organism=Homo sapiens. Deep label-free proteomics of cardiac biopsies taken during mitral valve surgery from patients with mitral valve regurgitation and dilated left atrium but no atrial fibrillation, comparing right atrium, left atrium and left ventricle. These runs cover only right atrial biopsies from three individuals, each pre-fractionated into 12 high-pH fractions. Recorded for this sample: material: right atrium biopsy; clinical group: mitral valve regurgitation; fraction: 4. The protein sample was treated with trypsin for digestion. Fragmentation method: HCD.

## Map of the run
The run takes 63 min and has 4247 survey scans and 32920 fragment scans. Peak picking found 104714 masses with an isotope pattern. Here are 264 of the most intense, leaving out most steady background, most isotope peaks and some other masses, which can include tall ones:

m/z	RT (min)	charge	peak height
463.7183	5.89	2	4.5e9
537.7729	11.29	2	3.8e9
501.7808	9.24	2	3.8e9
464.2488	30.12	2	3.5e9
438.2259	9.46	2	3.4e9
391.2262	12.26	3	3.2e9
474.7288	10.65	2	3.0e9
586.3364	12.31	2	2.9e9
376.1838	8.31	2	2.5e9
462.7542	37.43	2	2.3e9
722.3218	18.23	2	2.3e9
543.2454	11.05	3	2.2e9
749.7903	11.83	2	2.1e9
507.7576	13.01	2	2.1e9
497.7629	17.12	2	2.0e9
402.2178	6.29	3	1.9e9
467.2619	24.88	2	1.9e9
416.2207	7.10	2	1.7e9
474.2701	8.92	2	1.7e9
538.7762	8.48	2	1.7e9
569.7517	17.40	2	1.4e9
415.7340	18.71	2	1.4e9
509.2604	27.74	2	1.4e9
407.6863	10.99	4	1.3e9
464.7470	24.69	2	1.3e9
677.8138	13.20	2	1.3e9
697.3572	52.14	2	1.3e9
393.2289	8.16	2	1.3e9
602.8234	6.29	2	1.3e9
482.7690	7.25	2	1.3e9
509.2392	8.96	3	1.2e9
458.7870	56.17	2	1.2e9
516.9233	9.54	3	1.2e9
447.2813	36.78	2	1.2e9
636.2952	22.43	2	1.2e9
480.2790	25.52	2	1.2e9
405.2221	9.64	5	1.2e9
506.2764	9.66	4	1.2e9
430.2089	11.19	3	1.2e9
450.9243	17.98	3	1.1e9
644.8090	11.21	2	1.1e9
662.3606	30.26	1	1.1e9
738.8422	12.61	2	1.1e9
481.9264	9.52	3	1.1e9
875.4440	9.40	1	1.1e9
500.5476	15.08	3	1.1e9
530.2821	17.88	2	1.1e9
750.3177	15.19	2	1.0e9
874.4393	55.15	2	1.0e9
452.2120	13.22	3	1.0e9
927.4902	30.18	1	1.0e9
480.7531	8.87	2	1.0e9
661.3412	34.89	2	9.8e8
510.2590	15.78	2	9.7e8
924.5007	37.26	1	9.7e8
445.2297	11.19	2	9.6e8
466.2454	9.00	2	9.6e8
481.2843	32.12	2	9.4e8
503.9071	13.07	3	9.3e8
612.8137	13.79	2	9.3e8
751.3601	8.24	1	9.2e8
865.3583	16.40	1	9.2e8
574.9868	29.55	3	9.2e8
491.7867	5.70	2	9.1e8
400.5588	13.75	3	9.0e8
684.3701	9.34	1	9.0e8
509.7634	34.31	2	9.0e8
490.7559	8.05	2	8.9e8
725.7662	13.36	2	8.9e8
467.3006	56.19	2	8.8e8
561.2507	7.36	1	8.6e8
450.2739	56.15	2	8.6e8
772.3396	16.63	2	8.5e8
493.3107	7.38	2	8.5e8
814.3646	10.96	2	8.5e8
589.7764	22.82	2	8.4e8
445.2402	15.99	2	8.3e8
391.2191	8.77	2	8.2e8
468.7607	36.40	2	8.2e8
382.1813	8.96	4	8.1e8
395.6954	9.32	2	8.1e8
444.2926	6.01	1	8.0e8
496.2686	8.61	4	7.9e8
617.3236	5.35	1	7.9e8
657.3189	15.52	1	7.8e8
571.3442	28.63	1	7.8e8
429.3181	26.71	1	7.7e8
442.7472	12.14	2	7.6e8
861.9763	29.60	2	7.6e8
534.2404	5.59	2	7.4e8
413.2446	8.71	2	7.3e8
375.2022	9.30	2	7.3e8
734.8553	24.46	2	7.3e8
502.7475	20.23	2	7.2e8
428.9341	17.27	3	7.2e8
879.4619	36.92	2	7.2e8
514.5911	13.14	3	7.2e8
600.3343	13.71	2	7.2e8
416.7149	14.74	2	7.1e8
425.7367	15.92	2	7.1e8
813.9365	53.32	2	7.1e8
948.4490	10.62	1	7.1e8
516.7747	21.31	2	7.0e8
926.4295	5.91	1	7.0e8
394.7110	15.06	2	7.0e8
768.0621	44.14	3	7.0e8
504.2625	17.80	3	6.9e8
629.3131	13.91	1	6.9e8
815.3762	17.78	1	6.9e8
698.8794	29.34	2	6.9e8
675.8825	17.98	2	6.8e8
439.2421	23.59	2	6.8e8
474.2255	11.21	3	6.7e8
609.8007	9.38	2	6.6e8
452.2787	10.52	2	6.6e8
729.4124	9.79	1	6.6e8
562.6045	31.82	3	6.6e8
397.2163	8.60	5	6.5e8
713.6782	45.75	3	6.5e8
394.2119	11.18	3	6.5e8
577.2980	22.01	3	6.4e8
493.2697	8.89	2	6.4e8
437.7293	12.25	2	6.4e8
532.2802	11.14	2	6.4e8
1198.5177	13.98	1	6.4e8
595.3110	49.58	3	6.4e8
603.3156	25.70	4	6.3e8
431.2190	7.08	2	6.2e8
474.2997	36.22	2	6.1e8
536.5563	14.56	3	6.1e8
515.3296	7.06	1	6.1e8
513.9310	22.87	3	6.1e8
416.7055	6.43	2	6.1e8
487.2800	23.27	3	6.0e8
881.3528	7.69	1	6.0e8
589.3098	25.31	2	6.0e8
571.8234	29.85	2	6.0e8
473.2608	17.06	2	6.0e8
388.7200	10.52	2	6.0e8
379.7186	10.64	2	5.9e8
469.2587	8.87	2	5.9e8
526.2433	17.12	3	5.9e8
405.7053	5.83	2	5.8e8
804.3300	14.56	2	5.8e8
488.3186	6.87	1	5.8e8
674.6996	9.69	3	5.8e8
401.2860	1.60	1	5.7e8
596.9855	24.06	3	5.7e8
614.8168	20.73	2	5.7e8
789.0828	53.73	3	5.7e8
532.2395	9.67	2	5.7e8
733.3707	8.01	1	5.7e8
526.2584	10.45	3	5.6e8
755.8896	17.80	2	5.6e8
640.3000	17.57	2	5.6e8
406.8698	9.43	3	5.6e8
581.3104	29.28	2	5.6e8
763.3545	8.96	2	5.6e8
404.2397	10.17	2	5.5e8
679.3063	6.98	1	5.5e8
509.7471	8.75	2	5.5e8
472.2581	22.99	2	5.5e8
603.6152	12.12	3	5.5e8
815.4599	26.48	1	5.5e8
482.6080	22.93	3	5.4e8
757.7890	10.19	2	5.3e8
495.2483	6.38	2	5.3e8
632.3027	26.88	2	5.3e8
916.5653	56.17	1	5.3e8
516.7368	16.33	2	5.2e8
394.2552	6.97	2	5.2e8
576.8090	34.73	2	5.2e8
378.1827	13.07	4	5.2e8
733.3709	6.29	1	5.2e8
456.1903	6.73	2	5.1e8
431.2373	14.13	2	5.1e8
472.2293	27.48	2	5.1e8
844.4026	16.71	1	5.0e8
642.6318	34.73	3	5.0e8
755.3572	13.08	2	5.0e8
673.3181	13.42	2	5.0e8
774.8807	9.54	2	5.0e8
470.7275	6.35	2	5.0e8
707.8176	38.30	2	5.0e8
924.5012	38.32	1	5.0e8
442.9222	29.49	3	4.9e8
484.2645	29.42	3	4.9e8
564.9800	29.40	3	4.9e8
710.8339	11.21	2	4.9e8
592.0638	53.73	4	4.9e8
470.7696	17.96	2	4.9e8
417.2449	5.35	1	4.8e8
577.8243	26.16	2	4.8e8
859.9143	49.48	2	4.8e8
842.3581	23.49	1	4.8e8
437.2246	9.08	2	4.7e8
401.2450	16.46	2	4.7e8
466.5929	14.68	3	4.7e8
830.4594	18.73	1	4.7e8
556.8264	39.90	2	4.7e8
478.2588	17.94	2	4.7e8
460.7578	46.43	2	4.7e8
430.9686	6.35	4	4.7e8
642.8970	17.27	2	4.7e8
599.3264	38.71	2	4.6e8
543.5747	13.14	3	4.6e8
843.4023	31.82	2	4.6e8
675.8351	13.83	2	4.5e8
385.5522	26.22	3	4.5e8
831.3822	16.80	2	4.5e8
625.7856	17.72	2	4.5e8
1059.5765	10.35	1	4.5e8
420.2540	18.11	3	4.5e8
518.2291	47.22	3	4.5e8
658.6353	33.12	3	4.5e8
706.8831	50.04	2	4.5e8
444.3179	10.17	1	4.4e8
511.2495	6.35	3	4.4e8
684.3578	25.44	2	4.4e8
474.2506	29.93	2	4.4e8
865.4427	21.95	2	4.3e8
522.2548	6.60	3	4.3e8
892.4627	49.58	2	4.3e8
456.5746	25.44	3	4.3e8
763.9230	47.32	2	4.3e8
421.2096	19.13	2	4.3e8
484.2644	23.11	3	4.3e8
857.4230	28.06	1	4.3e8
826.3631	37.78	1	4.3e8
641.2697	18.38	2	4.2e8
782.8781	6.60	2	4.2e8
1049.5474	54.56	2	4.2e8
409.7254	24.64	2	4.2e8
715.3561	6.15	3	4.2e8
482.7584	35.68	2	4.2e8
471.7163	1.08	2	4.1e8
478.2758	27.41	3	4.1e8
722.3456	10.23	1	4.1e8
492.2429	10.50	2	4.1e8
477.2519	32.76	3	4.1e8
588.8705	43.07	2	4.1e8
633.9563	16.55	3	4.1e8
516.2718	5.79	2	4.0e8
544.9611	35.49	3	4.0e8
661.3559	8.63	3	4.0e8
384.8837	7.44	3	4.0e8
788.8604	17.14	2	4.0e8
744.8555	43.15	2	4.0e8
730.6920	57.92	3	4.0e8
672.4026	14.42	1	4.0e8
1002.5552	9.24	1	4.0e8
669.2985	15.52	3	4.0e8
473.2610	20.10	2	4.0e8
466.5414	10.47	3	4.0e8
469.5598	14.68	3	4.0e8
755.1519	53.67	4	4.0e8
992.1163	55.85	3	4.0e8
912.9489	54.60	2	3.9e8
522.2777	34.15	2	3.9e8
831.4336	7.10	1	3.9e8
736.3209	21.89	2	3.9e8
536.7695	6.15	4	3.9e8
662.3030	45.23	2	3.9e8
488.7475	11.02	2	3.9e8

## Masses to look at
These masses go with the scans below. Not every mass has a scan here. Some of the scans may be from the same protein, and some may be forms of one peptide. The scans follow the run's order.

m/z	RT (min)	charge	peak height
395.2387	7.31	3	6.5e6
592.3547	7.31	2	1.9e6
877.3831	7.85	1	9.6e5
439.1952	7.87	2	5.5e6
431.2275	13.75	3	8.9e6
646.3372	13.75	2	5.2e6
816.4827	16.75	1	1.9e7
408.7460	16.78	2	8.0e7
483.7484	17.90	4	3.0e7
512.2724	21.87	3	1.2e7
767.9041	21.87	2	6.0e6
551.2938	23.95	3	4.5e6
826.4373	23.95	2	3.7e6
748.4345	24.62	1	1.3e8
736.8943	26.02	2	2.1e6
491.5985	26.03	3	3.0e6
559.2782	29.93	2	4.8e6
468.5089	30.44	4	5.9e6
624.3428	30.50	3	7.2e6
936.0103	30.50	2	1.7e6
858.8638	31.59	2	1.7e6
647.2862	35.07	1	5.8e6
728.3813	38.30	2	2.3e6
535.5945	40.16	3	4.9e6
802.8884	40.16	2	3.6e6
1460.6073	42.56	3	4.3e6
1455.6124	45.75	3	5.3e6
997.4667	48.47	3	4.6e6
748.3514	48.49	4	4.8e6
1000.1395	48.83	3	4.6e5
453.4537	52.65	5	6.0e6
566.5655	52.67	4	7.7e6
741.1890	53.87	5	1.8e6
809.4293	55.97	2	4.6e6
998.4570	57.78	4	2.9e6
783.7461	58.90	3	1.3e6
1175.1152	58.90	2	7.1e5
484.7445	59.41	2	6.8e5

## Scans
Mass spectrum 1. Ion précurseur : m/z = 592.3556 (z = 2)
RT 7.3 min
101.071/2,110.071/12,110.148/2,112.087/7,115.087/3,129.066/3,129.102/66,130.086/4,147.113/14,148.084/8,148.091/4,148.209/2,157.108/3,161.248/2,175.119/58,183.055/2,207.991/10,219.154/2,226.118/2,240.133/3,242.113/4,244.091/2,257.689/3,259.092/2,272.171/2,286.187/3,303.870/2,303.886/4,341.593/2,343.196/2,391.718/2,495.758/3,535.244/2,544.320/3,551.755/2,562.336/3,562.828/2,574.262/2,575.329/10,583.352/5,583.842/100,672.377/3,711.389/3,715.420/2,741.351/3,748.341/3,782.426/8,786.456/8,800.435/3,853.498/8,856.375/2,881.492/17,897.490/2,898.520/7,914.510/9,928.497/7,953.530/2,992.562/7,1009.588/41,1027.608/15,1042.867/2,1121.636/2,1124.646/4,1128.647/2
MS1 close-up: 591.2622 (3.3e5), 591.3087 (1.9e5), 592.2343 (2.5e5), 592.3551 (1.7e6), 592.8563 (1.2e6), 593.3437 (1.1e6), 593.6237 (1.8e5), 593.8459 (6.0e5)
Putative peptide: RLQAAGNAVKR [99%]
Protein: Talin-1 (TLN1, Q9Y490) (or a close relative)
Peak identities: imm. Q 101.071; imm. R-NH3 112.087; int. AG 129.066; y1-H2O 157.108; y1 175.119; y2-NH3 286.187; b8²⁺ 391.718; prec-H2O²⁺ 583.352; prec-NH3²⁺ 583.842; b7 711.389; y7 715.420; b8 782.426; y8 786.456; a9 853.498; b9 881.492; y9-NH3 897.490; y9 914.510; b10-NH3 992.562; b10 1009.588; y10 1027.608

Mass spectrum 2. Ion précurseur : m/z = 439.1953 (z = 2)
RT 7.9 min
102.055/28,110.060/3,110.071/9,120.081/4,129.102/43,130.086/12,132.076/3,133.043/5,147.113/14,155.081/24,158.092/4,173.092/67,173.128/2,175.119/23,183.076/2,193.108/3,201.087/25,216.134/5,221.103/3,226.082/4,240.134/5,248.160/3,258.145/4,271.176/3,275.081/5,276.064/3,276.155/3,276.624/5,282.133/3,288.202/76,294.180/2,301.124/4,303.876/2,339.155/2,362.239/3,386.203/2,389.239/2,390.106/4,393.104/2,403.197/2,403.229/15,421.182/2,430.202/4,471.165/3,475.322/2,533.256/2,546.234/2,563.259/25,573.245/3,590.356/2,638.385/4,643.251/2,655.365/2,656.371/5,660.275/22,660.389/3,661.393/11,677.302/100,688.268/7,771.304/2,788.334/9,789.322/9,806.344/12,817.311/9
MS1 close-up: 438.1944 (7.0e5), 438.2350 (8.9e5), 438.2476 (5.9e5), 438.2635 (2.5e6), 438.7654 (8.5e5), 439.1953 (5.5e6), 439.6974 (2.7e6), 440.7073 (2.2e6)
Putative peptide: AENC(+57.02)DLR [99%]
Protein: Threonine--tRNA ligase 2, cytoplasmic (TARS3, A2RTX5)
Peak identities: imm. E 102.055; imm. C(cam) 133.043; y1-NH3 158.092; a2 173.092; y1 175.119; b2-H2O 183.076; b2 201.087; y2-NH3 271.176; int. NC(+57.02) 275.081; int. C(+57.02)D 276.064; y4²⁺ 282.133; y2 288.202; y5²⁺ 339.155; y3-NH3 386.203; int. NC(+57.02)D 390.106; y3 403.229; y4-NH3 546.234; y4 563.259; y5-NH3 660.275; y5 677.302; y6-H2O 788.334; y6-NH3 789.322; y6 806.344

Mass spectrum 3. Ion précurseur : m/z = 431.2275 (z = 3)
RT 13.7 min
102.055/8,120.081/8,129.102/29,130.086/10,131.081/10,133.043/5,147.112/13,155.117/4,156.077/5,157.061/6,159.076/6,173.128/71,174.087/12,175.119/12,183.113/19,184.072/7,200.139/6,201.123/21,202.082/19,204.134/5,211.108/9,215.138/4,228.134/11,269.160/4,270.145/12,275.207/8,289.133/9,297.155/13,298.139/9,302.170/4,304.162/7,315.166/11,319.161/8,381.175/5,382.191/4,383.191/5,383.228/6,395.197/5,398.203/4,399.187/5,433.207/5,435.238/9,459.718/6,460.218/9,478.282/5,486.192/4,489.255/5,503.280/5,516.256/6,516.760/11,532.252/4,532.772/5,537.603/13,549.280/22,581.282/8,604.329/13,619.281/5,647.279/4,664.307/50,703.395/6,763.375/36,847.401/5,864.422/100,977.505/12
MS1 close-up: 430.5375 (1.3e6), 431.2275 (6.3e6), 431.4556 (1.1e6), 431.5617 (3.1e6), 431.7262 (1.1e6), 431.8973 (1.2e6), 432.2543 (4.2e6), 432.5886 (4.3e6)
Putative peptide: INSITVDNC(+57.02)KK [99%]
Protein: Adenylyl cyclase-associated protein 1 (CAP1, Q01518)
Peak identities: y1-H2O 129.102; y1-NH3 130.086; imm. C(cam) 133.043; y1 147.112; int. SI-CO 173.128; int. NS-CO 174.087; int. SI-H2O 183.113; int. NS-H2O 184.072; a2 200.139; int. SI 201.123; int. NS 202.082; b2-NH3 211.108; int. IT 215.138; b2 228.134; y2 275.207; int. C(+57.02)K 289.133; b3-H2O 297.155; b3-NH3 298.139; int. SIT 302.170; b3 315.166; y6²⁺ 382.191; y3 435.238; y8²⁺ 489.255; y4-NH3 532.252; y9²⁺ 532.772; y4 549.280; y10-NH3²⁺ 581.282; y5-NH3 647.279; y5 664.307; y6 763.375; y7-NH3 847.401; y7 864.422; y8 977.505

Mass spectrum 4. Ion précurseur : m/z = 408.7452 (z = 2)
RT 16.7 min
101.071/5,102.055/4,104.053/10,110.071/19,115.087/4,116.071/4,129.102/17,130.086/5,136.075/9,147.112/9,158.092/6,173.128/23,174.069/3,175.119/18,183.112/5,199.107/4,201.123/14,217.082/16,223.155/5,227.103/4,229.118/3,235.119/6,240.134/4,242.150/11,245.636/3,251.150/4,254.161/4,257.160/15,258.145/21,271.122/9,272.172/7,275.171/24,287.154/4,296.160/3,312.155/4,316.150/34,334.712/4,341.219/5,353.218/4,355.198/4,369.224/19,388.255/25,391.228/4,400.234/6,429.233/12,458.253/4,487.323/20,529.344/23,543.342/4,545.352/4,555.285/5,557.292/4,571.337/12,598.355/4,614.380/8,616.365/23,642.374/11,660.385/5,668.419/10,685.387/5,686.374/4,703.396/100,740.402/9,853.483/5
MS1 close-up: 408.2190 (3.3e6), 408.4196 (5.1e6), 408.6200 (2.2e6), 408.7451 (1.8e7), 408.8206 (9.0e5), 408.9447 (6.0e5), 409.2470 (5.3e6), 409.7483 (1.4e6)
Putative peptide: ISEVLQK [95%]
Protein: Cytoskeleton-associated protein 4 (CKAP4, Q07065)
Peak identities: imm. Q 101.071; imm. E 102.055; y1-H2O 129.102; y1-NH3 130.086; y1 147.112; a2 173.128; b2-H2O 183.112; b2 201.123; int. SE 217.082; int. EV 229.118; int. LQ 242.150; y2-H2O 257.160; y2-NH3 258.145; y2 275.171; b3-H2O 312.155; int. SEV 316.150; int. VLQ 341.219; y3 388.255; prec-NH3²⁺ 400.234; b4 429.233; y4 487.323; y5-H2O 598.355; y5 616.365; y6-H2O 685.387; y6-NH3 686.374; y6 703.396

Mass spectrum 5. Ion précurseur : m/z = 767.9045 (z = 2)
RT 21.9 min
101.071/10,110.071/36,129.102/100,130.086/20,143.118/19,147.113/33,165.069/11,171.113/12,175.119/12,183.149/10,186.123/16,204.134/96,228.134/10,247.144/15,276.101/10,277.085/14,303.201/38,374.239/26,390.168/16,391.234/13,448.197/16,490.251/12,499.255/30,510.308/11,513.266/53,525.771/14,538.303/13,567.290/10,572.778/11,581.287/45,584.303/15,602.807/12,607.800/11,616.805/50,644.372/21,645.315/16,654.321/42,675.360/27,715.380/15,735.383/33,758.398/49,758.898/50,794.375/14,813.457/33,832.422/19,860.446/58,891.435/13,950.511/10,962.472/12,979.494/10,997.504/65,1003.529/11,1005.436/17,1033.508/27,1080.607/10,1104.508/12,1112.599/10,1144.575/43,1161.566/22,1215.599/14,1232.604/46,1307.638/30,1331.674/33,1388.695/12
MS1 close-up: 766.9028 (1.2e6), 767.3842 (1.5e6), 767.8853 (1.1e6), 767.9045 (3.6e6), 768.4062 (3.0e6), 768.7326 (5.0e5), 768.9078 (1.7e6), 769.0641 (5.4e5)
Putative peptide: KVYFHTDAAQAVGK [99%]
Protein: Cysteine desulfurase (NFS1, Q9Y697)
Peak identities: imm. Q 101.071; imm. H 110.071; y1-H2O 129.102; y1-NH3 130.086; int. AV-CO 143.118; y1 147.113; int. AV 171.113; y2-H2O 186.123; y2 204.134; int. AVG 228.134; y3 303.201; y4 374.239; b3 391.234; int. YFH 448.197; y10-H2O²⁺ 490.251; y10²⁺ 499.255; a4 510.308; b4 538.303; b10-NH3²⁺ 572.778; b10²⁺ 581.287; b11-H2O²⁺ 607.800; b11²⁺ 616.805; y7 644.372; y12-H2O²⁺ 645.315; y12²⁺ 654.321; b5 675.360; b6-H2O 758.398; prec-H2O²⁺ 758.898; y9 860.446; b7 891.435; b8 962.472; y10-H2O 979.494; y10 997.504; b9 1033.508; y11 1144.575; b10 1161.566; b11 1232.604; y12 1307.638; b12 1331.674; b13 1388.695

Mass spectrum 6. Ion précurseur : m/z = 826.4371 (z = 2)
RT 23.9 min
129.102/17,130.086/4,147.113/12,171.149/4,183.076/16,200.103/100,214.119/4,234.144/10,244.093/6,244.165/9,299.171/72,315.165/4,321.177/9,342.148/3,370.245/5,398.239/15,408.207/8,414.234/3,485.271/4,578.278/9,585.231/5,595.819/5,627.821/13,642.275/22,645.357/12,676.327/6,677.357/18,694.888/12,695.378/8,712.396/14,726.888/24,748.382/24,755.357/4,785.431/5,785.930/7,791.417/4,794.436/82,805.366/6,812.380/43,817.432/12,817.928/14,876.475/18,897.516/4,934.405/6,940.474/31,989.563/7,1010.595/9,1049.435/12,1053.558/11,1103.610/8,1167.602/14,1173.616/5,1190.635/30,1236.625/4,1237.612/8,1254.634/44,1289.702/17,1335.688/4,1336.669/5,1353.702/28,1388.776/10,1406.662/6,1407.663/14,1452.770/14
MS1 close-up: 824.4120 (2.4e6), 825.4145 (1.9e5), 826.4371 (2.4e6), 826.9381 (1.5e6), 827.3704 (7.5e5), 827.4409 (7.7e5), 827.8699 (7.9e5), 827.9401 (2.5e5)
Putative peptide: AQVVSNLKGISM(+15.99)SSSK [99%]
Protein: Talin-1 (TLN1, Q9Y490)
Peak identities: y1-H2O 129.102; y1-NH3 130.086; y1 147.113; b2-NH3 183.076; b2 200.103; y2 234.144; b3 299.171; int. SNL 315.165; y3 321.177; a4 370.245; b4 398.239; y4 408.207; int. QVVS 414.234; b5 485.271; y6-CH4SO 578.278; y12-CH4SO²⁺ 595.819; y12²⁺ 627.821; y6 642.275; y13-CH4SO²⁺ 645.357; y13²⁺ 677.357; y14-CH4SO²⁺ 694.888; b7 712.396; y14²⁺ 726.888; y8-CH4SO 748.382; y7 755.357; prec-CH4SO²⁺ 794.436; y8 812.380; prec-H2O²⁺ 817.432; prec-NH3²⁺ 817.928; y9-CH4SO 876.475; b9 897.516; y9 940.474; y10-CH4SO 989.563; b10 1010.595; y10 1053.558; y11-CH4SO 1103.610; y11 1167.602; y12-CH4SO 1190.635; y12-H2O 1236.625; y12-NH3 1237.612; y12 1254.634; y13-CH4SO 1289.702; y13-H2O 1335.688; y13-NH3 1336.669; y13 1353.702; y14-CH4SO 1388.776; y14 1452.770

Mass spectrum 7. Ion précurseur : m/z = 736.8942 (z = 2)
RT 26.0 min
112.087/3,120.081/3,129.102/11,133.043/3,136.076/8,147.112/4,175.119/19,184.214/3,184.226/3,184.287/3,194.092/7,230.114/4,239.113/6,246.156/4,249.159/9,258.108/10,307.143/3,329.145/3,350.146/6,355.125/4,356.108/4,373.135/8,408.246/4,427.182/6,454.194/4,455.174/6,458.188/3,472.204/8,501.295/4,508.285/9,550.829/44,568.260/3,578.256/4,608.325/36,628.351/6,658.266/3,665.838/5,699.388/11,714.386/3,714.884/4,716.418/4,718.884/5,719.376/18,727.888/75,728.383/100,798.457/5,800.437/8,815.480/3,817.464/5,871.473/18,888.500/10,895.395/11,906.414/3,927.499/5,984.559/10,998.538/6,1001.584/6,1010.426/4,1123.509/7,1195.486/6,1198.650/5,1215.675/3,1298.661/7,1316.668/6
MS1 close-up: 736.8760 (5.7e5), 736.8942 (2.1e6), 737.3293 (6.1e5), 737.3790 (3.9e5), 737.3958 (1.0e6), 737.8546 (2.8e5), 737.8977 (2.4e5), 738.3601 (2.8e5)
Putative peptide: QEDVIATANLSRR [99%]
Protein: Talin-1 (TLN1, Q9Y490)
Peak identities: imm. R-NH3 112.087; y1 175.119; a2 230.114; b2 258.108; b3-H2O 355.125; b3-NH3 356.108; b3 373.135; b4-H2O 454.194; b4-NH3 455.174; b4 472.204; y9²⁺ 501.295; y10²⁺ 550.829; b5-NH3 568.260; y5-NH3 628.351; y6-NH3 699.388; y6 716.418; prec-H2O²⁺ 727.888; prec-NH3²⁺ 728.383; y7-NH3 800.437; y7 817.464; y8-NH3 871.473; y8 888.500; y9-NH3 984.559; y9 1001.584; y11-NH3 1198.650; y11 1215.675; b12 1298.661

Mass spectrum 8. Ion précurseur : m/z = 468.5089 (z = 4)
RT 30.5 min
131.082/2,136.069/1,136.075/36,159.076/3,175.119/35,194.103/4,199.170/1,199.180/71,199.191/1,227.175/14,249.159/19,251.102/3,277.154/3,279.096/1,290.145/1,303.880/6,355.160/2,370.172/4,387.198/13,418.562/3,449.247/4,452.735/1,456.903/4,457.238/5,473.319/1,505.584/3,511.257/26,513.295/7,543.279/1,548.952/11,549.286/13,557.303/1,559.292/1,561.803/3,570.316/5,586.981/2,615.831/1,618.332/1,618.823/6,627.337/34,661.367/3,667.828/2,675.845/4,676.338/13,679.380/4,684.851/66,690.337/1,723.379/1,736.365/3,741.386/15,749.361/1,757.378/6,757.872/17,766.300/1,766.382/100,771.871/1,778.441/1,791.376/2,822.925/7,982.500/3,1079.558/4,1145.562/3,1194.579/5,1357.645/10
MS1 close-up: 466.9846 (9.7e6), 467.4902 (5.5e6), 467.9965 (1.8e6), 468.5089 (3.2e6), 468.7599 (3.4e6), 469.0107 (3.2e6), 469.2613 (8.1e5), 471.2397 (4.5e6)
Putative peptide: LLIYDNNKRPSGIPDR [99%]
Protein: Immunoglobulin lambda variable 1-51 (IGLV1-51, P01701)
Peak identities: imm. Y 136.075; y1 175.119; y3²⁺ 194.103; a2 199.180; b2 227.175; int. IY-CO 249.159; int. YD-CO 251.102; int. IY 277.154; int. YD 279.096; y2 290.145; y3-NH3 370.172; y3 387.198; y11³⁺ 418.562; y8²⁺ 449.247; y12³⁺ 456.903; y12³⁺+i 457.238; y13³⁺ 511.257; y9²⁺ 513.295; y14³⁺ 548.952; y14³⁺+i 549.286; y5 557.303; y10-NH3²⁺ 561.803; y10²⁺ 570.316; y11-H2O²⁺ 618.332; y11-NH3²⁺ 618.823; y11²⁺ 627.337; y12-H2O²⁺ 675.845; y12-NH3²⁺ 676.338; y12²⁺ 684.851; y7-H2O 723.379; y7 741.386; y13-H2O²⁺ 757.378; y13-NH3²⁺ 757.872; y13²⁺ 766.382; y14²⁺ 822.925

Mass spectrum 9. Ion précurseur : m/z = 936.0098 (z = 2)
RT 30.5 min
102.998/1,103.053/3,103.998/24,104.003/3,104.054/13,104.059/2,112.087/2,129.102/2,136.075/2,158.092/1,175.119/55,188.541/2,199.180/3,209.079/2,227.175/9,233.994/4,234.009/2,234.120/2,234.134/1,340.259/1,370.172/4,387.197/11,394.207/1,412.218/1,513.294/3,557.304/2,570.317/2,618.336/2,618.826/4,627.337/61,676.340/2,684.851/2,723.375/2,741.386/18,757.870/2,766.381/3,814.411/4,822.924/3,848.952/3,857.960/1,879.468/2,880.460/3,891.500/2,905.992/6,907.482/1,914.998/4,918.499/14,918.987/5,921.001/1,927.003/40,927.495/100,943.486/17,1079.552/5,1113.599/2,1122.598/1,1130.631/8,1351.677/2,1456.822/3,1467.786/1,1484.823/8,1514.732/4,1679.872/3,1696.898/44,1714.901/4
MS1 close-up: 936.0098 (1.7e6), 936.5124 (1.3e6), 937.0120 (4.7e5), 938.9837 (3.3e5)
Same neutral mass as scan 8, at another charge and at about the same time. The peaks in common include scan 8's y5, y7, y9²⁺, y10²⁺, y11²⁺, y12²⁺, y13²⁺ and y14²⁺.
Putative peptide: LLIYDNNKRPSGIPDR [99%]
Protein: Immunoglobulin lambda variable 1-51 (IGLV1-51, P01701)
Peak identities: imm. R-NH3 112.087; imm. Y 136.075; y1-NH3 158.092; y1 175.119; a2 199.180; b2 227.175; b3 340.259; y3-NH3 370.172; y3 387.197; y9²⁺ 513.294; y5 557.304; y10²⁺ 570.317; y11-H2O²⁺ 618.336; y11-NH3²⁺ 618.826; y11²⁺ 627.337; y12-NH3²⁺ 676.340; y12²⁺ 684.851; y7-H2O 723.375; y7 741.386; y13-NH3²⁺ 757.870; y13²⁺ 766.381; y14-NH3²⁺ 814.411; y14²⁺ 822.924; b15²⁺ 848.952; y15²⁺ 879.468; y8-NH3 880.460; prec-H2O²⁺ 927.003; prec-NH3²⁺ 927.495; b9-NH3 1113.599; y10-NH3 1122.598; b9 1130.631; y12-NH3 1351.677; a13 1456.822; b13-NH3 1467.786; b13 1484.823; y13-NH3 1514.732; b15-NH3 1679.872; b15 1696.898

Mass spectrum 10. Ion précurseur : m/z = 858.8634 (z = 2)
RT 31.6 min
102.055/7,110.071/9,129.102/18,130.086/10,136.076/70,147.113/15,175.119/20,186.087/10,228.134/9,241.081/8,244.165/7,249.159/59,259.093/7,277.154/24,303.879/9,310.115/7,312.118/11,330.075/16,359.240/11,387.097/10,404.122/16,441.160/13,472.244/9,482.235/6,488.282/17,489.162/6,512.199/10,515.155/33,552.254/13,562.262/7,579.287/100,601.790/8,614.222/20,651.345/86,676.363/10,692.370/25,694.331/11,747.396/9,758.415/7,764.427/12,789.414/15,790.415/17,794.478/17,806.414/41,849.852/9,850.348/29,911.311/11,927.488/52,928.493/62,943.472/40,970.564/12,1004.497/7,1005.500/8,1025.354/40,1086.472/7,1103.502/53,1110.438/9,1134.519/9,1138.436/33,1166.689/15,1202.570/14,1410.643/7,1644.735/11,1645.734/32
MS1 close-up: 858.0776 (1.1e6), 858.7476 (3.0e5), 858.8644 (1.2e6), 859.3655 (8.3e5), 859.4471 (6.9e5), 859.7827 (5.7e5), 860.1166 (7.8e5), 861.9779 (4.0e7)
Putative peptide: C(+39.99)GEGQVC(+57.02)HNLPGSYR [70%]
Protein: Fibulin-2 (FBLN2, P98095), if the peptide is right
Peak identities: imm. E 102.055; imm. H 110.071; imm. Y 136.076; y1 175.119; int. GQ 186.087; int. QV 228.134; b3 330.075; b4 387.097; y8²⁺ 472.244; y4 482.235; b5 515.155; y9²⁺ 552.254; y5-NH3 562.262; y5 579.287; y10²⁺ 601.790; b6 614.222; y6 692.370; y12²⁺ 694.331; y7 806.414; prec-H2O²⁺ 849.852; prec-NH3²⁺ 850.348; b8 911.311; y8 943.472; b9 1025.354; y9-NH3 1086.472; y9 1103.502; a10 1110.438; b10 1138.436; y10 1202.570

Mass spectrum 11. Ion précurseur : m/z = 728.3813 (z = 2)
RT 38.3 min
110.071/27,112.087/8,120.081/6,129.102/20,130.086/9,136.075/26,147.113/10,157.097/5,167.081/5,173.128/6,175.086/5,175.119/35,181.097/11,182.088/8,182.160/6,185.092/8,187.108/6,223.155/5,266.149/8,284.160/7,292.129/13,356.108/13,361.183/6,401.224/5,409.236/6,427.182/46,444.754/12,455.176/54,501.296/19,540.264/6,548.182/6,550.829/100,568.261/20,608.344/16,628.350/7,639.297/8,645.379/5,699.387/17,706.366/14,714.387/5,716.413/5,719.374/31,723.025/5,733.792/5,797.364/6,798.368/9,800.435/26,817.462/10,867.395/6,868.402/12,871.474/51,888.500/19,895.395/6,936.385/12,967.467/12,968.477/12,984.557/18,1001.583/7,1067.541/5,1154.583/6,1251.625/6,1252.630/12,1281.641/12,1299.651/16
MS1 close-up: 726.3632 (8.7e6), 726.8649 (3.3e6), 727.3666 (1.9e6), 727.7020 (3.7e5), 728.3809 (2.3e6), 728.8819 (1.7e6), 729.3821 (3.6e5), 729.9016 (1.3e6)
Compared with scan 7, this peptide measures about 17.03 Da lighter. Shared peaks include scan 7's y1, y6, y7, y8, y9, y9²⁺ and y10²⁺. Moved by the same mass: scan 7's b3 to 356.108, b4 to 455.176, b12 to 1281.641.
Putative peptide: (-17.03)-QEDVIATANLSRR [99%]
Protein: Talin-1 (TLN1, Q9Y490)
Peak identities: imm. R-NH3 112.087; y1 175.119; b3 356.108; y3-NH3 401.224; y7²⁺ 409.236; a4 427.182; y8²⁺ 444.754; b4 455.176; y9²⁺ 501.296; a5 540.264; y10²⁺ 550.829; b5 568.261; y11²⁺ 608.344; y5-NH3 628.350; b6 639.297; y5 645.379; y6-NH3 699.387; y6 716.413; prec-H2O²⁺ 719.374; y7-NH3 800.435; y7 817.462; y8-NH3 871.474; y8 888.500; y9-NH3 984.557; y9 1001.583; b12 1281.641

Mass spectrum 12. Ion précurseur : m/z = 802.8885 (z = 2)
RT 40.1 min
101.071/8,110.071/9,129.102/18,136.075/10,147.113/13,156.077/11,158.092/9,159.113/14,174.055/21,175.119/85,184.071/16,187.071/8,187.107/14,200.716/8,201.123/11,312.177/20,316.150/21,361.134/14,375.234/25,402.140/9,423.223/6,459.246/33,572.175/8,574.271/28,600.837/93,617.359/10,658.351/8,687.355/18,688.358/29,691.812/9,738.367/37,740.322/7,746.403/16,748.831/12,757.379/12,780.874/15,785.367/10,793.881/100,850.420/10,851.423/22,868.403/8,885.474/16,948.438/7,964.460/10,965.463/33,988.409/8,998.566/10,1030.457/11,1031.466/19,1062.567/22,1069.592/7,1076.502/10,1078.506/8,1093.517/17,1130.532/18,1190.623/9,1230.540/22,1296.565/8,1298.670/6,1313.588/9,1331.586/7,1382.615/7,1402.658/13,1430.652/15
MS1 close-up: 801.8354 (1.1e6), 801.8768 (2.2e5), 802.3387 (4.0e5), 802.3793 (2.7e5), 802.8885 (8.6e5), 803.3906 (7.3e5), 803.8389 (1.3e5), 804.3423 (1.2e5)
Putative peptide: EC(+57.02)DNALRELETVR [99%]
Protein: Talin-1 (TLN1, Q9Y490)
Peak identities: y1-NH3 158.092; y1 175.119; int. TV 201.123; y3 375.234; b5-H2O 572.175; y10²⁺ 600.837; y5 617.359; y11²⁺ 658.351; y12²⁺ 738.367; y6 746.403; prec-H2O²⁺ 793.881; y7-NH3 885.474; b8 988.409; y8-NH3 998.566; y9-NH3 1069.592; b10 1230.540; y11-NH3 1298.670; b11 1331.586; a12 1402.658; b12 1430.652

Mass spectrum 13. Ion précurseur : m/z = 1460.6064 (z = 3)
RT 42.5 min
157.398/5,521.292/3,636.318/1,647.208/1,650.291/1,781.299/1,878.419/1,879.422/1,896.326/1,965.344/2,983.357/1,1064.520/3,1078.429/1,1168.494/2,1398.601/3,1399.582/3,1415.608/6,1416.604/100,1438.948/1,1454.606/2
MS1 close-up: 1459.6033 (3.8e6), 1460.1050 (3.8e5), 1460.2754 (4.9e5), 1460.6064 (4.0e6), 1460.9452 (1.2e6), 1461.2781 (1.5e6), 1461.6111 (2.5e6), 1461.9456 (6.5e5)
Putative peptide: ALTC(+57.02)EPGYALKDGEC(+57.02)EDVDEC(+57.02)AM(+15.99)GTHTC(+57.02)QPGFLC(+57.02)QNTK with an M+1 precursor [30%]; or ALTC(+57.02)EP(+15.99)GYALKDGEC(+57.02)EDVDEC(+57.02)AMGTHTC(+57.02)QPGFLC(+57.02)QNTK with an M+1 precursor [20%]
Protein: Fibulin-2 (FBLN2, P98095), if the peptide is right
Peak identities for the leading candidate: y5 650.291; y9 1064.520; prec-CH4SO³⁺ 1438.948; prec-NH3³⁺ 1454.606

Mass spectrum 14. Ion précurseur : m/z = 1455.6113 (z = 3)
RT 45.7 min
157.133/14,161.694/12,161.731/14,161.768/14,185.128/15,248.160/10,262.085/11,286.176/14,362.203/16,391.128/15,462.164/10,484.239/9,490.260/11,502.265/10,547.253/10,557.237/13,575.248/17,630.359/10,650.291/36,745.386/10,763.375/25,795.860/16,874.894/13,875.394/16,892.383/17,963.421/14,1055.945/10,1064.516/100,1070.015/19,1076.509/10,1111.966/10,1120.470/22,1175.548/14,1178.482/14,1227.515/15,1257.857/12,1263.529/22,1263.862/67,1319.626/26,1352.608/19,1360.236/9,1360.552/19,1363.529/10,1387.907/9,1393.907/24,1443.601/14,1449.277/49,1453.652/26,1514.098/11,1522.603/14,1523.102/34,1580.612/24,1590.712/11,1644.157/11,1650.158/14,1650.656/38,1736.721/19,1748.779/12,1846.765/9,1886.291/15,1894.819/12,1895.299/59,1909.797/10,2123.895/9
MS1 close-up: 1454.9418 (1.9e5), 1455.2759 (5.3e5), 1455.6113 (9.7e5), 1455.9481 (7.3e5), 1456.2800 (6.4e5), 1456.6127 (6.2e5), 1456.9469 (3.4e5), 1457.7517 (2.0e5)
Putative peptide: ALTC(+57.02)EPGYALKDGEC(+57.02)EDVDEC(+57.02)AMGTHTC(+57.02)QPGFLC(+57.02)QNTK with an M+2 precursor [99%]
Protein: Fibulin-2 (FBLN2, P98095)
Peak identities: a2 157.133; b2 185.128; y2 248.160; int. TC(+57.02) 262.085; b3 286.176; y3 362.203; int. TC(+57.02)E 391.128; y8²⁺ 484.239; y4 490.260; int. PGYAL 502.265; a5 547.253; b5-H2O 557.237; b5 575.248; int. PGYALK 630.359; y5 650.291; y6 763.375; y13²⁺ 795.860; y15²⁺ 874.894; y15²⁺+i 875.394; b8 892.383; b9 963.421; y18²⁺ 1055.945; y9 1064.516; b10 1076.509; y19-NH3²⁺ 1111.966; y19²⁺ 1120.470; y10-NH3 1175.548; y21²⁺ 1227.515; b12 1319.626; y11 1352.608; prec-NH3³⁺ 1449.277; y12 1453.652; y26-NH3²⁺ 1514.098; y26²⁺ 1522.603; y26²⁺+i 1523.102; y13 1590.712; y28²⁺ 1644.157; b29²⁺ 1650.158; b29²⁺+i 1650.656; y15 1748.779; b17 1909.797; b19 2123.895

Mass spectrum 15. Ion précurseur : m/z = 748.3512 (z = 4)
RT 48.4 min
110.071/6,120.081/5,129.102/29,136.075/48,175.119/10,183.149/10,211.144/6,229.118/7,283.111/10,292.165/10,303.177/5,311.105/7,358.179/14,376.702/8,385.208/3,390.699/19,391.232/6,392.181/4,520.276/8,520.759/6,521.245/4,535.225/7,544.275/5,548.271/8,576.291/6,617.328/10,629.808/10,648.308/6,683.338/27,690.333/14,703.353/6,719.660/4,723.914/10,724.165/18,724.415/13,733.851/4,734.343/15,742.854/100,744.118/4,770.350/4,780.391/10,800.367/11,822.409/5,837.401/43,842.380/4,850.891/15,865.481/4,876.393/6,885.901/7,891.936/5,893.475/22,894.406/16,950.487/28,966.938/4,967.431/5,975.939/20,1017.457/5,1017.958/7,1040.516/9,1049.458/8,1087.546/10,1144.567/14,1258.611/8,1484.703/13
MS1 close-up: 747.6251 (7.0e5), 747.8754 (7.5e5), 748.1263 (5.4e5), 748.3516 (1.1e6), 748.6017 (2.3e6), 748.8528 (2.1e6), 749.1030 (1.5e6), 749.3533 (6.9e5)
Putative peptide: YKVEYPIM(+15.99)YSTDPENGHIFNC(+57.02)IQR [99%]
Protein: Glutathione S-transferase 3, mitochondrial (MGST3, O14880)
Peak identities: imm. H 110.071; imm. F 120.081; imm. Y 136.075; y1 175.119; int. PI-CO 183.149; int. PI 211.144; int. VE 229.118; int. M(+15.99)Y-CO 283.111; b2 292.165; y2 303.177; int. M(+15.99)Y 311.105; int. PIM(+15.99) 358.179; b6²⁺ 390.699; b3 391.232; int. VEY 392.181; b4 520.276; b8²⁺ 520.759; int. YPIM(+15.99) 521.245; int. PENGH 535.225; y8²⁺ 544.275; y4 576.291; y10²⁺ 629.808; int. PENGHI 648.308; b5 683.338; y5 690.333; y12-H2O²⁺ 733.851; y12-NH3²⁺ 734.343; y12²⁺ 742.854; b6 780.391; y13²⁺ 800.367; y6 837.401; y14-NH3²⁺ 842.380; y14²⁺ 850.891; a7 865.481; y15-NH3²⁺ 885.901; b7 893.475; y15²⁺ 894.406; y7 950.487; y16-H2O²⁺ 966.938; y16-NH3²⁺ 967.431; y16²⁺ 975.939; y17-CH4SO²⁺ 1017.457; y17-CH4SO²⁺+i 1017.958; b8 1040.516; y17²⁺ 1049.458; y8 1087.546; y9 1144.567; y10 1258.611; y12 1484.703

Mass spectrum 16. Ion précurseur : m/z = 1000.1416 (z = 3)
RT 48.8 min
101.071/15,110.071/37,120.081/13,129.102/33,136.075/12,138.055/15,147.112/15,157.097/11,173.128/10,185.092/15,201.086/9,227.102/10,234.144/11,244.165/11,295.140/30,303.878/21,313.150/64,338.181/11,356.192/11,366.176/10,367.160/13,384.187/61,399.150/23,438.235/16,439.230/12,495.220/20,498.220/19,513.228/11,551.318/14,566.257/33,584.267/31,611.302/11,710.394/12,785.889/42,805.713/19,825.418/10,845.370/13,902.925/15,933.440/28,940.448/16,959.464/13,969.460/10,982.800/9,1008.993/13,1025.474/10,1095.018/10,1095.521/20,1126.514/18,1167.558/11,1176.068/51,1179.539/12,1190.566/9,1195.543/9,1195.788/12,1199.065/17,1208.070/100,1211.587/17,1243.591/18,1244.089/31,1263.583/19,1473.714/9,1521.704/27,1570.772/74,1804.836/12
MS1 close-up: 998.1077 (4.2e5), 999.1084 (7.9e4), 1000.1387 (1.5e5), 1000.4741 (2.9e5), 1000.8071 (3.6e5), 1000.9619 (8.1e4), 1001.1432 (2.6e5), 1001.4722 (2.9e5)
Putative peptide: EAPSQAPEGDVISM(+15.99)PPLHTSEEELGFSK [99%]
Protein: CMRF35-like molecule 9 (CD300LG, Q6UXG3)
Peak identities: imm. Q 101.071; imm. H 110.071; imm. F 120.081; y1-H2O 129.102; y1 147.112; int. PS-CO 157.097; int. PS 185.092; b2 201.086; int. PE 227.102; y2 234.144; int. PSQ-H2O 295.140; int. PSQ 313.150; b4-H2O 367.160; int. APSQ 384.187; int. PEGD 399.150; y4 438.235; int. LHTS 439.230; b5-H2O 495.220; int. PEGDV 498.220; b5 513.228; y5 551.318; b6-H2O 566.257; b6 584.267; int. PEGDVI 611.302; y14²⁺ 785.889; y16²⁺ 902.925; y26³⁺ 933.440; y17²⁺ 959.464; y18²⁺ 1008.993; y9 1025.474; y20²⁺ 1095.018; y20²⁺+i 1095.521; y10 1126.514; y22-CH4SO²⁺ 1176.068; y22-H2O²⁺ 1199.065; y22²⁺ 1208.070; y23-CH4SO²⁺ 1211.587; y23²⁺ 1243.591; y23²⁺+i 1244.089; y11 1263.583; y13 1473.714; y14 1570.772; y16 1804.836

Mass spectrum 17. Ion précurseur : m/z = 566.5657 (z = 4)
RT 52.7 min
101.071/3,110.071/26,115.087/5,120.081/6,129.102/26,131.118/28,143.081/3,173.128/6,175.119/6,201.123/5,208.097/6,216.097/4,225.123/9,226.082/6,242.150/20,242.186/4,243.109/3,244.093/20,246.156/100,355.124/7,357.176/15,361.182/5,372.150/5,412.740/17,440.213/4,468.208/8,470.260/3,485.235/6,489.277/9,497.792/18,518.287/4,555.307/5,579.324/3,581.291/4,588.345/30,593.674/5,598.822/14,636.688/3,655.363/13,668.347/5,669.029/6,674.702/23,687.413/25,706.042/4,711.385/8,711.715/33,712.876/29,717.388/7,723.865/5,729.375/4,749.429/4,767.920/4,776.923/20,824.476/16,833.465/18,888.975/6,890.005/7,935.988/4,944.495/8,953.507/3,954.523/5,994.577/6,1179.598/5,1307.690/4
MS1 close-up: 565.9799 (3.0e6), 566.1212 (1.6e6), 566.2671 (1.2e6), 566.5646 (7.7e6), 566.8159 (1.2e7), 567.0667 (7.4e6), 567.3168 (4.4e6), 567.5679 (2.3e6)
Putative peptide: LQNEILKDLSDGIHVVKDAR [99%]
Protein: Cytoskeleton-associated protein 4 (CKAP4, Q07065)
Peak identities: imm. Q 101.071; imm. H 110.071; int. LS-CO 173.128; y1 175.119; int. LS 201.123; int. NE-CO 216.097; b2-NH3 225.123; int. NE-H2O 226.082; b2 242.150; int. LK 242.186; int. QN 243.109; int. NE 244.093; y2 246.156; int. NEI 357.176; y3 361.182; int. QNE 372.150; y7²⁺ 412.740; b4-NH3 468.208; int. NEIL 470.260; b4 485.235; y4 489.277; y9²⁺ 497.792; y14³⁺ 518.287; y10²⁺ 555.307; b5-NH3 581.291; y5 588.345; y16³⁺ 593.674; y11²⁺ 598.822; y17³⁺ 636.688; y12²⁺ 655.363; y18³⁺ 674.702; y6 687.413; b13-H2O²⁺ 711.385; y13²⁺ 712.876; y19³⁺ 717.388; y14-H2O²⁺ 767.920; y14²⁺ 776.923; y7 824.476; y15²⁺ 833.465; y16²⁺ 890.005; b8 954.523; y9 994.577

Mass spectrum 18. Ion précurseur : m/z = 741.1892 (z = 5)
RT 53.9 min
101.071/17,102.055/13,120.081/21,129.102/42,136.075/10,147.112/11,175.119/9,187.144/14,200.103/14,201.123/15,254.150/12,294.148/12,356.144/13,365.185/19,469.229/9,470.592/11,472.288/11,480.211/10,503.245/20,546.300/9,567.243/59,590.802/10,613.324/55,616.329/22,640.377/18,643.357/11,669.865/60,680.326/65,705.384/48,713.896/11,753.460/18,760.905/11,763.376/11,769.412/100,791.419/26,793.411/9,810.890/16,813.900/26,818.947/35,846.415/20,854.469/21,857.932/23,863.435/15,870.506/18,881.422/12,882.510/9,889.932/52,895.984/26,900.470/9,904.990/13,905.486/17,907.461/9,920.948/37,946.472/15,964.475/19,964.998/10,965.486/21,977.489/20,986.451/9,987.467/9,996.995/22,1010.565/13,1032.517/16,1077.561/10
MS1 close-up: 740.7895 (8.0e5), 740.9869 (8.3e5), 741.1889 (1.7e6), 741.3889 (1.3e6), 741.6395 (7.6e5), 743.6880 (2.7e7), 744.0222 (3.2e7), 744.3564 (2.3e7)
Putative peptide: KQSKPVTTPEEIAQVATISANGDKEIGNIISDAM(+15.99)K with an M+2 precursor [99%]
Protein: 60 kDa heat shock protein, mitochondrial (HSPD1, P10809)
Peak identities: imm. Q 101.071; imm. E 102.055; b2-H2O²⁺ 120.081; y1-H2O 129.102; y1 147.112; int. AQ 200.103; int. VT 201.123; y2 294.148; int. PEE 356.144; y3 365.185; int. PEEI 469.229; b13³⁺ 470.592; b4 472.288; y4 480.211; y5-CH4SO 503.245; b15³⁺ 546.300; y5 567.243; b11²⁺ 613.324; y6-CH4SO 616.329; b12²⁺ 669.865; y6 680.326; b13²⁺ 705.384; b14-NH3²⁺ 760.905; b14²⁺ 769.412; y7 793.411; y15²⁺ 810.890; b15²⁺ 818.947; y16²⁺ 846.415; b16²⁺ 854.469; y17-CH4SO²⁺ 857.932; b8 870.506; y17-NH3²⁺ 881.422; y17²⁺ 889.932; b17-H2O²⁺ 895.984; b17²⁺ 904.990; b17²⁺+i 905.486; y8 907.461; y18²⁺ 946.472; y9 964.475; y19-CH4SO²⁺ 964.998; y9+i 965.486; y19²⁺ 996.995; y20²⁺ 1032.517; y10 1077.561

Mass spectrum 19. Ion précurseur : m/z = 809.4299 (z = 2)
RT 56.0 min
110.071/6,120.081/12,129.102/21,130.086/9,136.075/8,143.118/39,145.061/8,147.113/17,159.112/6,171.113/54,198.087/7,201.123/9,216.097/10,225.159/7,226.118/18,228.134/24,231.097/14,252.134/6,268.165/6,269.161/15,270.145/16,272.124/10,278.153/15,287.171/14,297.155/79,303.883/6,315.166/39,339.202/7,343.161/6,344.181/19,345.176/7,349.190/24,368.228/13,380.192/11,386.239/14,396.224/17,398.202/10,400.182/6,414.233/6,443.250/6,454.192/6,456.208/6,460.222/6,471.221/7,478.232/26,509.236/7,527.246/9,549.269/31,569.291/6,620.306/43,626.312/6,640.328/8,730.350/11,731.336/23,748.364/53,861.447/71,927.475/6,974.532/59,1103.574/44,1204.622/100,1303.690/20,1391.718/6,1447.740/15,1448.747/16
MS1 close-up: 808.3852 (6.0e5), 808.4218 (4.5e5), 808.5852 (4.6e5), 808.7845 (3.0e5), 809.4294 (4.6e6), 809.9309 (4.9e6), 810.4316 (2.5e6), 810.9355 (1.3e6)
Putative peptide: VAGSVTELIQAAEAMK [99%]
Protein: Talin-1 (TLN1, Q9Y490)
Peak identities: y1-H2O 129.102; y1-NH3 130.086; a2 143.118; int. GS 145.061; y1 147.113; b2 171.113; int. AGS-H2O 198.087; int. VT 201.123; int. AGS 216.097; b3 228.134; int. TE 231.097; int. AAE 272.124; y2 278.153; a4 287.171; b4-H2O 297.155; b4 315.166; int. AAEA 343.161; int. TEL 344.181; int. GSVT 345.176; y3 349.190; a5 386.239; b5-H2O 396.224; int. QAAE 400.182; b5 414.233; int. VTEL 443.250; y4-H2O 460.222; y4 478.232; y5 549.269; y6 620.306; b7-H2O 626.312; y7-H2O 730.350; y7-NH3 731.336; y7 748.364; y8 861.447; y9 974.532; y10 1103.574; y11 1204.622; y12 1303.690; y14 1447.740; y14+i 1448.747

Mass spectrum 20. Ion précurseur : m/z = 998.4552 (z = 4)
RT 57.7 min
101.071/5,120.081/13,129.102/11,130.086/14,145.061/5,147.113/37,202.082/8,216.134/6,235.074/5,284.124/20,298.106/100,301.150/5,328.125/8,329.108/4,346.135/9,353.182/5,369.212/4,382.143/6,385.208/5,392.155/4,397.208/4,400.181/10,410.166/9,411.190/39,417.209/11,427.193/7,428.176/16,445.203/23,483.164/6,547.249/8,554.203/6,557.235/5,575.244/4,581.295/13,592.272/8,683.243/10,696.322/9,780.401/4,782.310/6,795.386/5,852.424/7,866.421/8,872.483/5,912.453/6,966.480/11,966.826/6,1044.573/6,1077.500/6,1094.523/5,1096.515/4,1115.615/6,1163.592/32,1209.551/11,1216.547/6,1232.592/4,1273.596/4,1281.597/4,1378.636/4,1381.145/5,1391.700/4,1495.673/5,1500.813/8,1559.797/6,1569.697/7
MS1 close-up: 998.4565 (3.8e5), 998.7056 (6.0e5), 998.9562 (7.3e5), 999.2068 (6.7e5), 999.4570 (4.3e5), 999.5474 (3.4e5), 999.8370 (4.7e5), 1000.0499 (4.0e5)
Putative peptide: no peptide assigned

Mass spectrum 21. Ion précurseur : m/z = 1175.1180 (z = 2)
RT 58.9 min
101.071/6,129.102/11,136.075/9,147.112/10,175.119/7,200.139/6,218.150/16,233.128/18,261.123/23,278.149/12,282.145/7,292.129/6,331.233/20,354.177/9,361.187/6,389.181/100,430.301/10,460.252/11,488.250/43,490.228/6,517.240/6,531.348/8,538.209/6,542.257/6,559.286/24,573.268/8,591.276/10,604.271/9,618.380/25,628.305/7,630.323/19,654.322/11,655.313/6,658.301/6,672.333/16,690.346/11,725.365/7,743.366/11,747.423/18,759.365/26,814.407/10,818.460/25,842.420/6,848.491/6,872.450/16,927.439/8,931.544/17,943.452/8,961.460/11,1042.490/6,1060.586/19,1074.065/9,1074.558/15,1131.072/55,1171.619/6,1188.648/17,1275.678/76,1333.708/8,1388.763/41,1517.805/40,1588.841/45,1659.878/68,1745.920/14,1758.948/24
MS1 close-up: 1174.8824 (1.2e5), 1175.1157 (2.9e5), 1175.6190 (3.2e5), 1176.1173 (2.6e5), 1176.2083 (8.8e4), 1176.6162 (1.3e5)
Putative peptide: TTPYQVAAEISQELAESTVIAK [99%]
Protein: Threonine--tRNA ligase 2, cytoplasmic (TARS3, A2RTX5)
Peak identities: imm. Q 101.071; y1-H2O 129.102; imm. Y 136.075; y1 147.112; y2-H2O 200.139; y2 218.150; int. PY-CO 233.128; int. PY 261.123; b3-H2O 282.145; int. YQ 292.129; y3 331.233; int. PYQ 389.181; y4 430.301; int. PYQV 488.250; int. TPYQ 490.228; y5 531.348; int. PYQVA 559.286; b5-H2O 573.268; b5 591.276; y6 618.380; int. PYQVAA 630.323; b6-H2O 672.333; b6 690.346; b7-H2O 743.366; y7 747.423; b8-H2O 814.407; y8 818.460; y9 931.544; b9-H2O 943.452; b9 961.460; y10 1060.586; y20²⁺ 1074.065; y20²⁺+i 1074.558; y11-NH3 1171.619; y11 1188.648; y12 1275.678; y13 1388.763; y14 1517.805; y15 1588.841; y16 1659.878; y17 1758.948

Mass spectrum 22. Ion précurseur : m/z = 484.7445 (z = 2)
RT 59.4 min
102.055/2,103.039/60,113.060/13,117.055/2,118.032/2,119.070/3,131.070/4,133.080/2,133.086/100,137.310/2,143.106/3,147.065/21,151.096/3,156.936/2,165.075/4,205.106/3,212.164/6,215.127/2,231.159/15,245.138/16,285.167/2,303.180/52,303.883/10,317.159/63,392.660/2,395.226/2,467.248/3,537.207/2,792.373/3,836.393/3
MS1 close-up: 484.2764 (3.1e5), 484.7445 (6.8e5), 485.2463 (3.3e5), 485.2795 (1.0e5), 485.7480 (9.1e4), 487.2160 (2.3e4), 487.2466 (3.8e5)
Putative peptide: no confident match

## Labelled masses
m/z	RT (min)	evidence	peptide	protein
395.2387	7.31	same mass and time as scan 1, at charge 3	RLQAAGNAVKR	TLN1 (or a close relative)
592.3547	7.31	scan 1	RLQAAGNAVKR	TLN1 (or a close relative)
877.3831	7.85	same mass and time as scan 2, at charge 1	AENC(+57.02)DLR	TARS3
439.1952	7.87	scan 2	AENC(+57.02)DLR	TARS3
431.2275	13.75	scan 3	INSITVDNC(+57.02)KK	CAP1
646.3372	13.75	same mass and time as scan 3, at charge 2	INSITVDNC(+57.02)KK	CAP1
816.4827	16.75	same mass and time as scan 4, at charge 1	ISEVLQK	CKAP4
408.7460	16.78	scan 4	ISEVLQK	CKAP4
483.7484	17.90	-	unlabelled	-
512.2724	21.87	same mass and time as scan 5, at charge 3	KVYFHTDAAQAVGK	NFS1
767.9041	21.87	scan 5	KVYFHTDAAQAVGK	NFS1
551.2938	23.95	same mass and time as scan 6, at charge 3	AQVVSNLKGISM(+15.99)SSSK	TLN1
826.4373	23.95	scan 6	AQVVSNLKGISM(+15.99)SSSK	TLN1
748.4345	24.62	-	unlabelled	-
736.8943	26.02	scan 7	QEDVIATANLSRR	TLN1
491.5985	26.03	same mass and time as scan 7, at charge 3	QEDVIATANLSRR	TLN1
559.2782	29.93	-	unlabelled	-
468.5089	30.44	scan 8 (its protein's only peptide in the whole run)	LLIYDNNKRPSGIPDR	IGLV1-51 (rests on one peptide)
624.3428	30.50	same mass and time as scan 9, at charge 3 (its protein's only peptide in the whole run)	LLIYDNNKRPSGIPDR	IGLV1-51 (rests on one peptide)
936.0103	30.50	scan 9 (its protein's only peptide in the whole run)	LLIYDNNKRPSGIPDR	IGLV1-51 (rests on one peptide)
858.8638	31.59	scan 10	C(+39.99)GEGQVC(+57.02)HNLPGSYR (uncertain)	FBLN2, if the peptide is right
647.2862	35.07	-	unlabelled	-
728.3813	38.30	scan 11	(-17.03)-QEDVIATANLSRR	TLN1
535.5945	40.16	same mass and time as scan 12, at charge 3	EC(+57.02)DNALRELETVR	TLN1
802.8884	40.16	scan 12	EC(+57.02)DNALRELETVR	TLN1
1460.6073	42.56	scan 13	ALTC(+57.02)EPGYALKDGEC(+57.02)EDVDEC(+57.02)AM(+15.99)GTHTC(+57.02)QPGFLC(+57.02)QNTK with an M+1 precursor (only a guess)	FBLN2, if the peptide is right
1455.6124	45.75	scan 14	ALTC(+57.02)EPGYALKDGEC(+57.02)EDVDEC(+57.02)AMGTHTC(+57.02)QPGFLC(+57.02)QNTK with an M+2 precursor	FBLN2
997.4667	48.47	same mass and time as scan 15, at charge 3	YKVEYPIM(+15.99)YSTDPENGHIFNC(+57.02)IQR	MGST3
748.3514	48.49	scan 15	YKVEYPIM(+15.99)YSTDPENGHIFNC(+57.02)IQR	MGST3
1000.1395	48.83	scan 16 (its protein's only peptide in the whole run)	EAPSQAPEGDVISM(+15.99)PPLHTSEEELGFSK	CD300LG (rests on one peptide)
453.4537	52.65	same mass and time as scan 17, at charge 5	LQNEILKDLSDGIHVVKDAR	CKAP4
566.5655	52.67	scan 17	LQNEILKDLSDGIHVVKDAR	CKAP4
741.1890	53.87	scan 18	KQSKPVTTPEEIAQVATISANGDKEIGNIISDAM(+15.99)K with an M+2 precursor	HSPD1
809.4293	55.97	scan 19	VAGSVTELIQAAEAMK	TLN1
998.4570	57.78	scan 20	unlabelled	-
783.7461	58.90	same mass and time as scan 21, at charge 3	TTPYQVAAEISQELAESTVIAK	TARS3
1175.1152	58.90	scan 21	TTPYQVAAEISQELAESTVIAK	TARS3
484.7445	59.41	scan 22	unlabelled	-

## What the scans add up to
- Scans 1, 6, 7, 11, 12 and 19: 5 peptides of Talin-1 (TLN1, Q9Y490). These scans cover residues 1299-1314, 1362-1374, 2198-2210, 2276-2291 and 2455-2465 of its 2541 residues. 1 of the peptides could also come from a close relative.
- Scans 2 and 21: 2 peptides of Threonine--tRNA ligase 2, cytoplasmic (TARS3, A2RTX5). These scans cover residues 59-65 and 179-200 of its 802 residues.
- Scans 4 and 17: 2 peptides of Cytoskeleton-associated protein 4 (CKAP4, Q07065). These scans cover residues 200-226 of its 602 residues.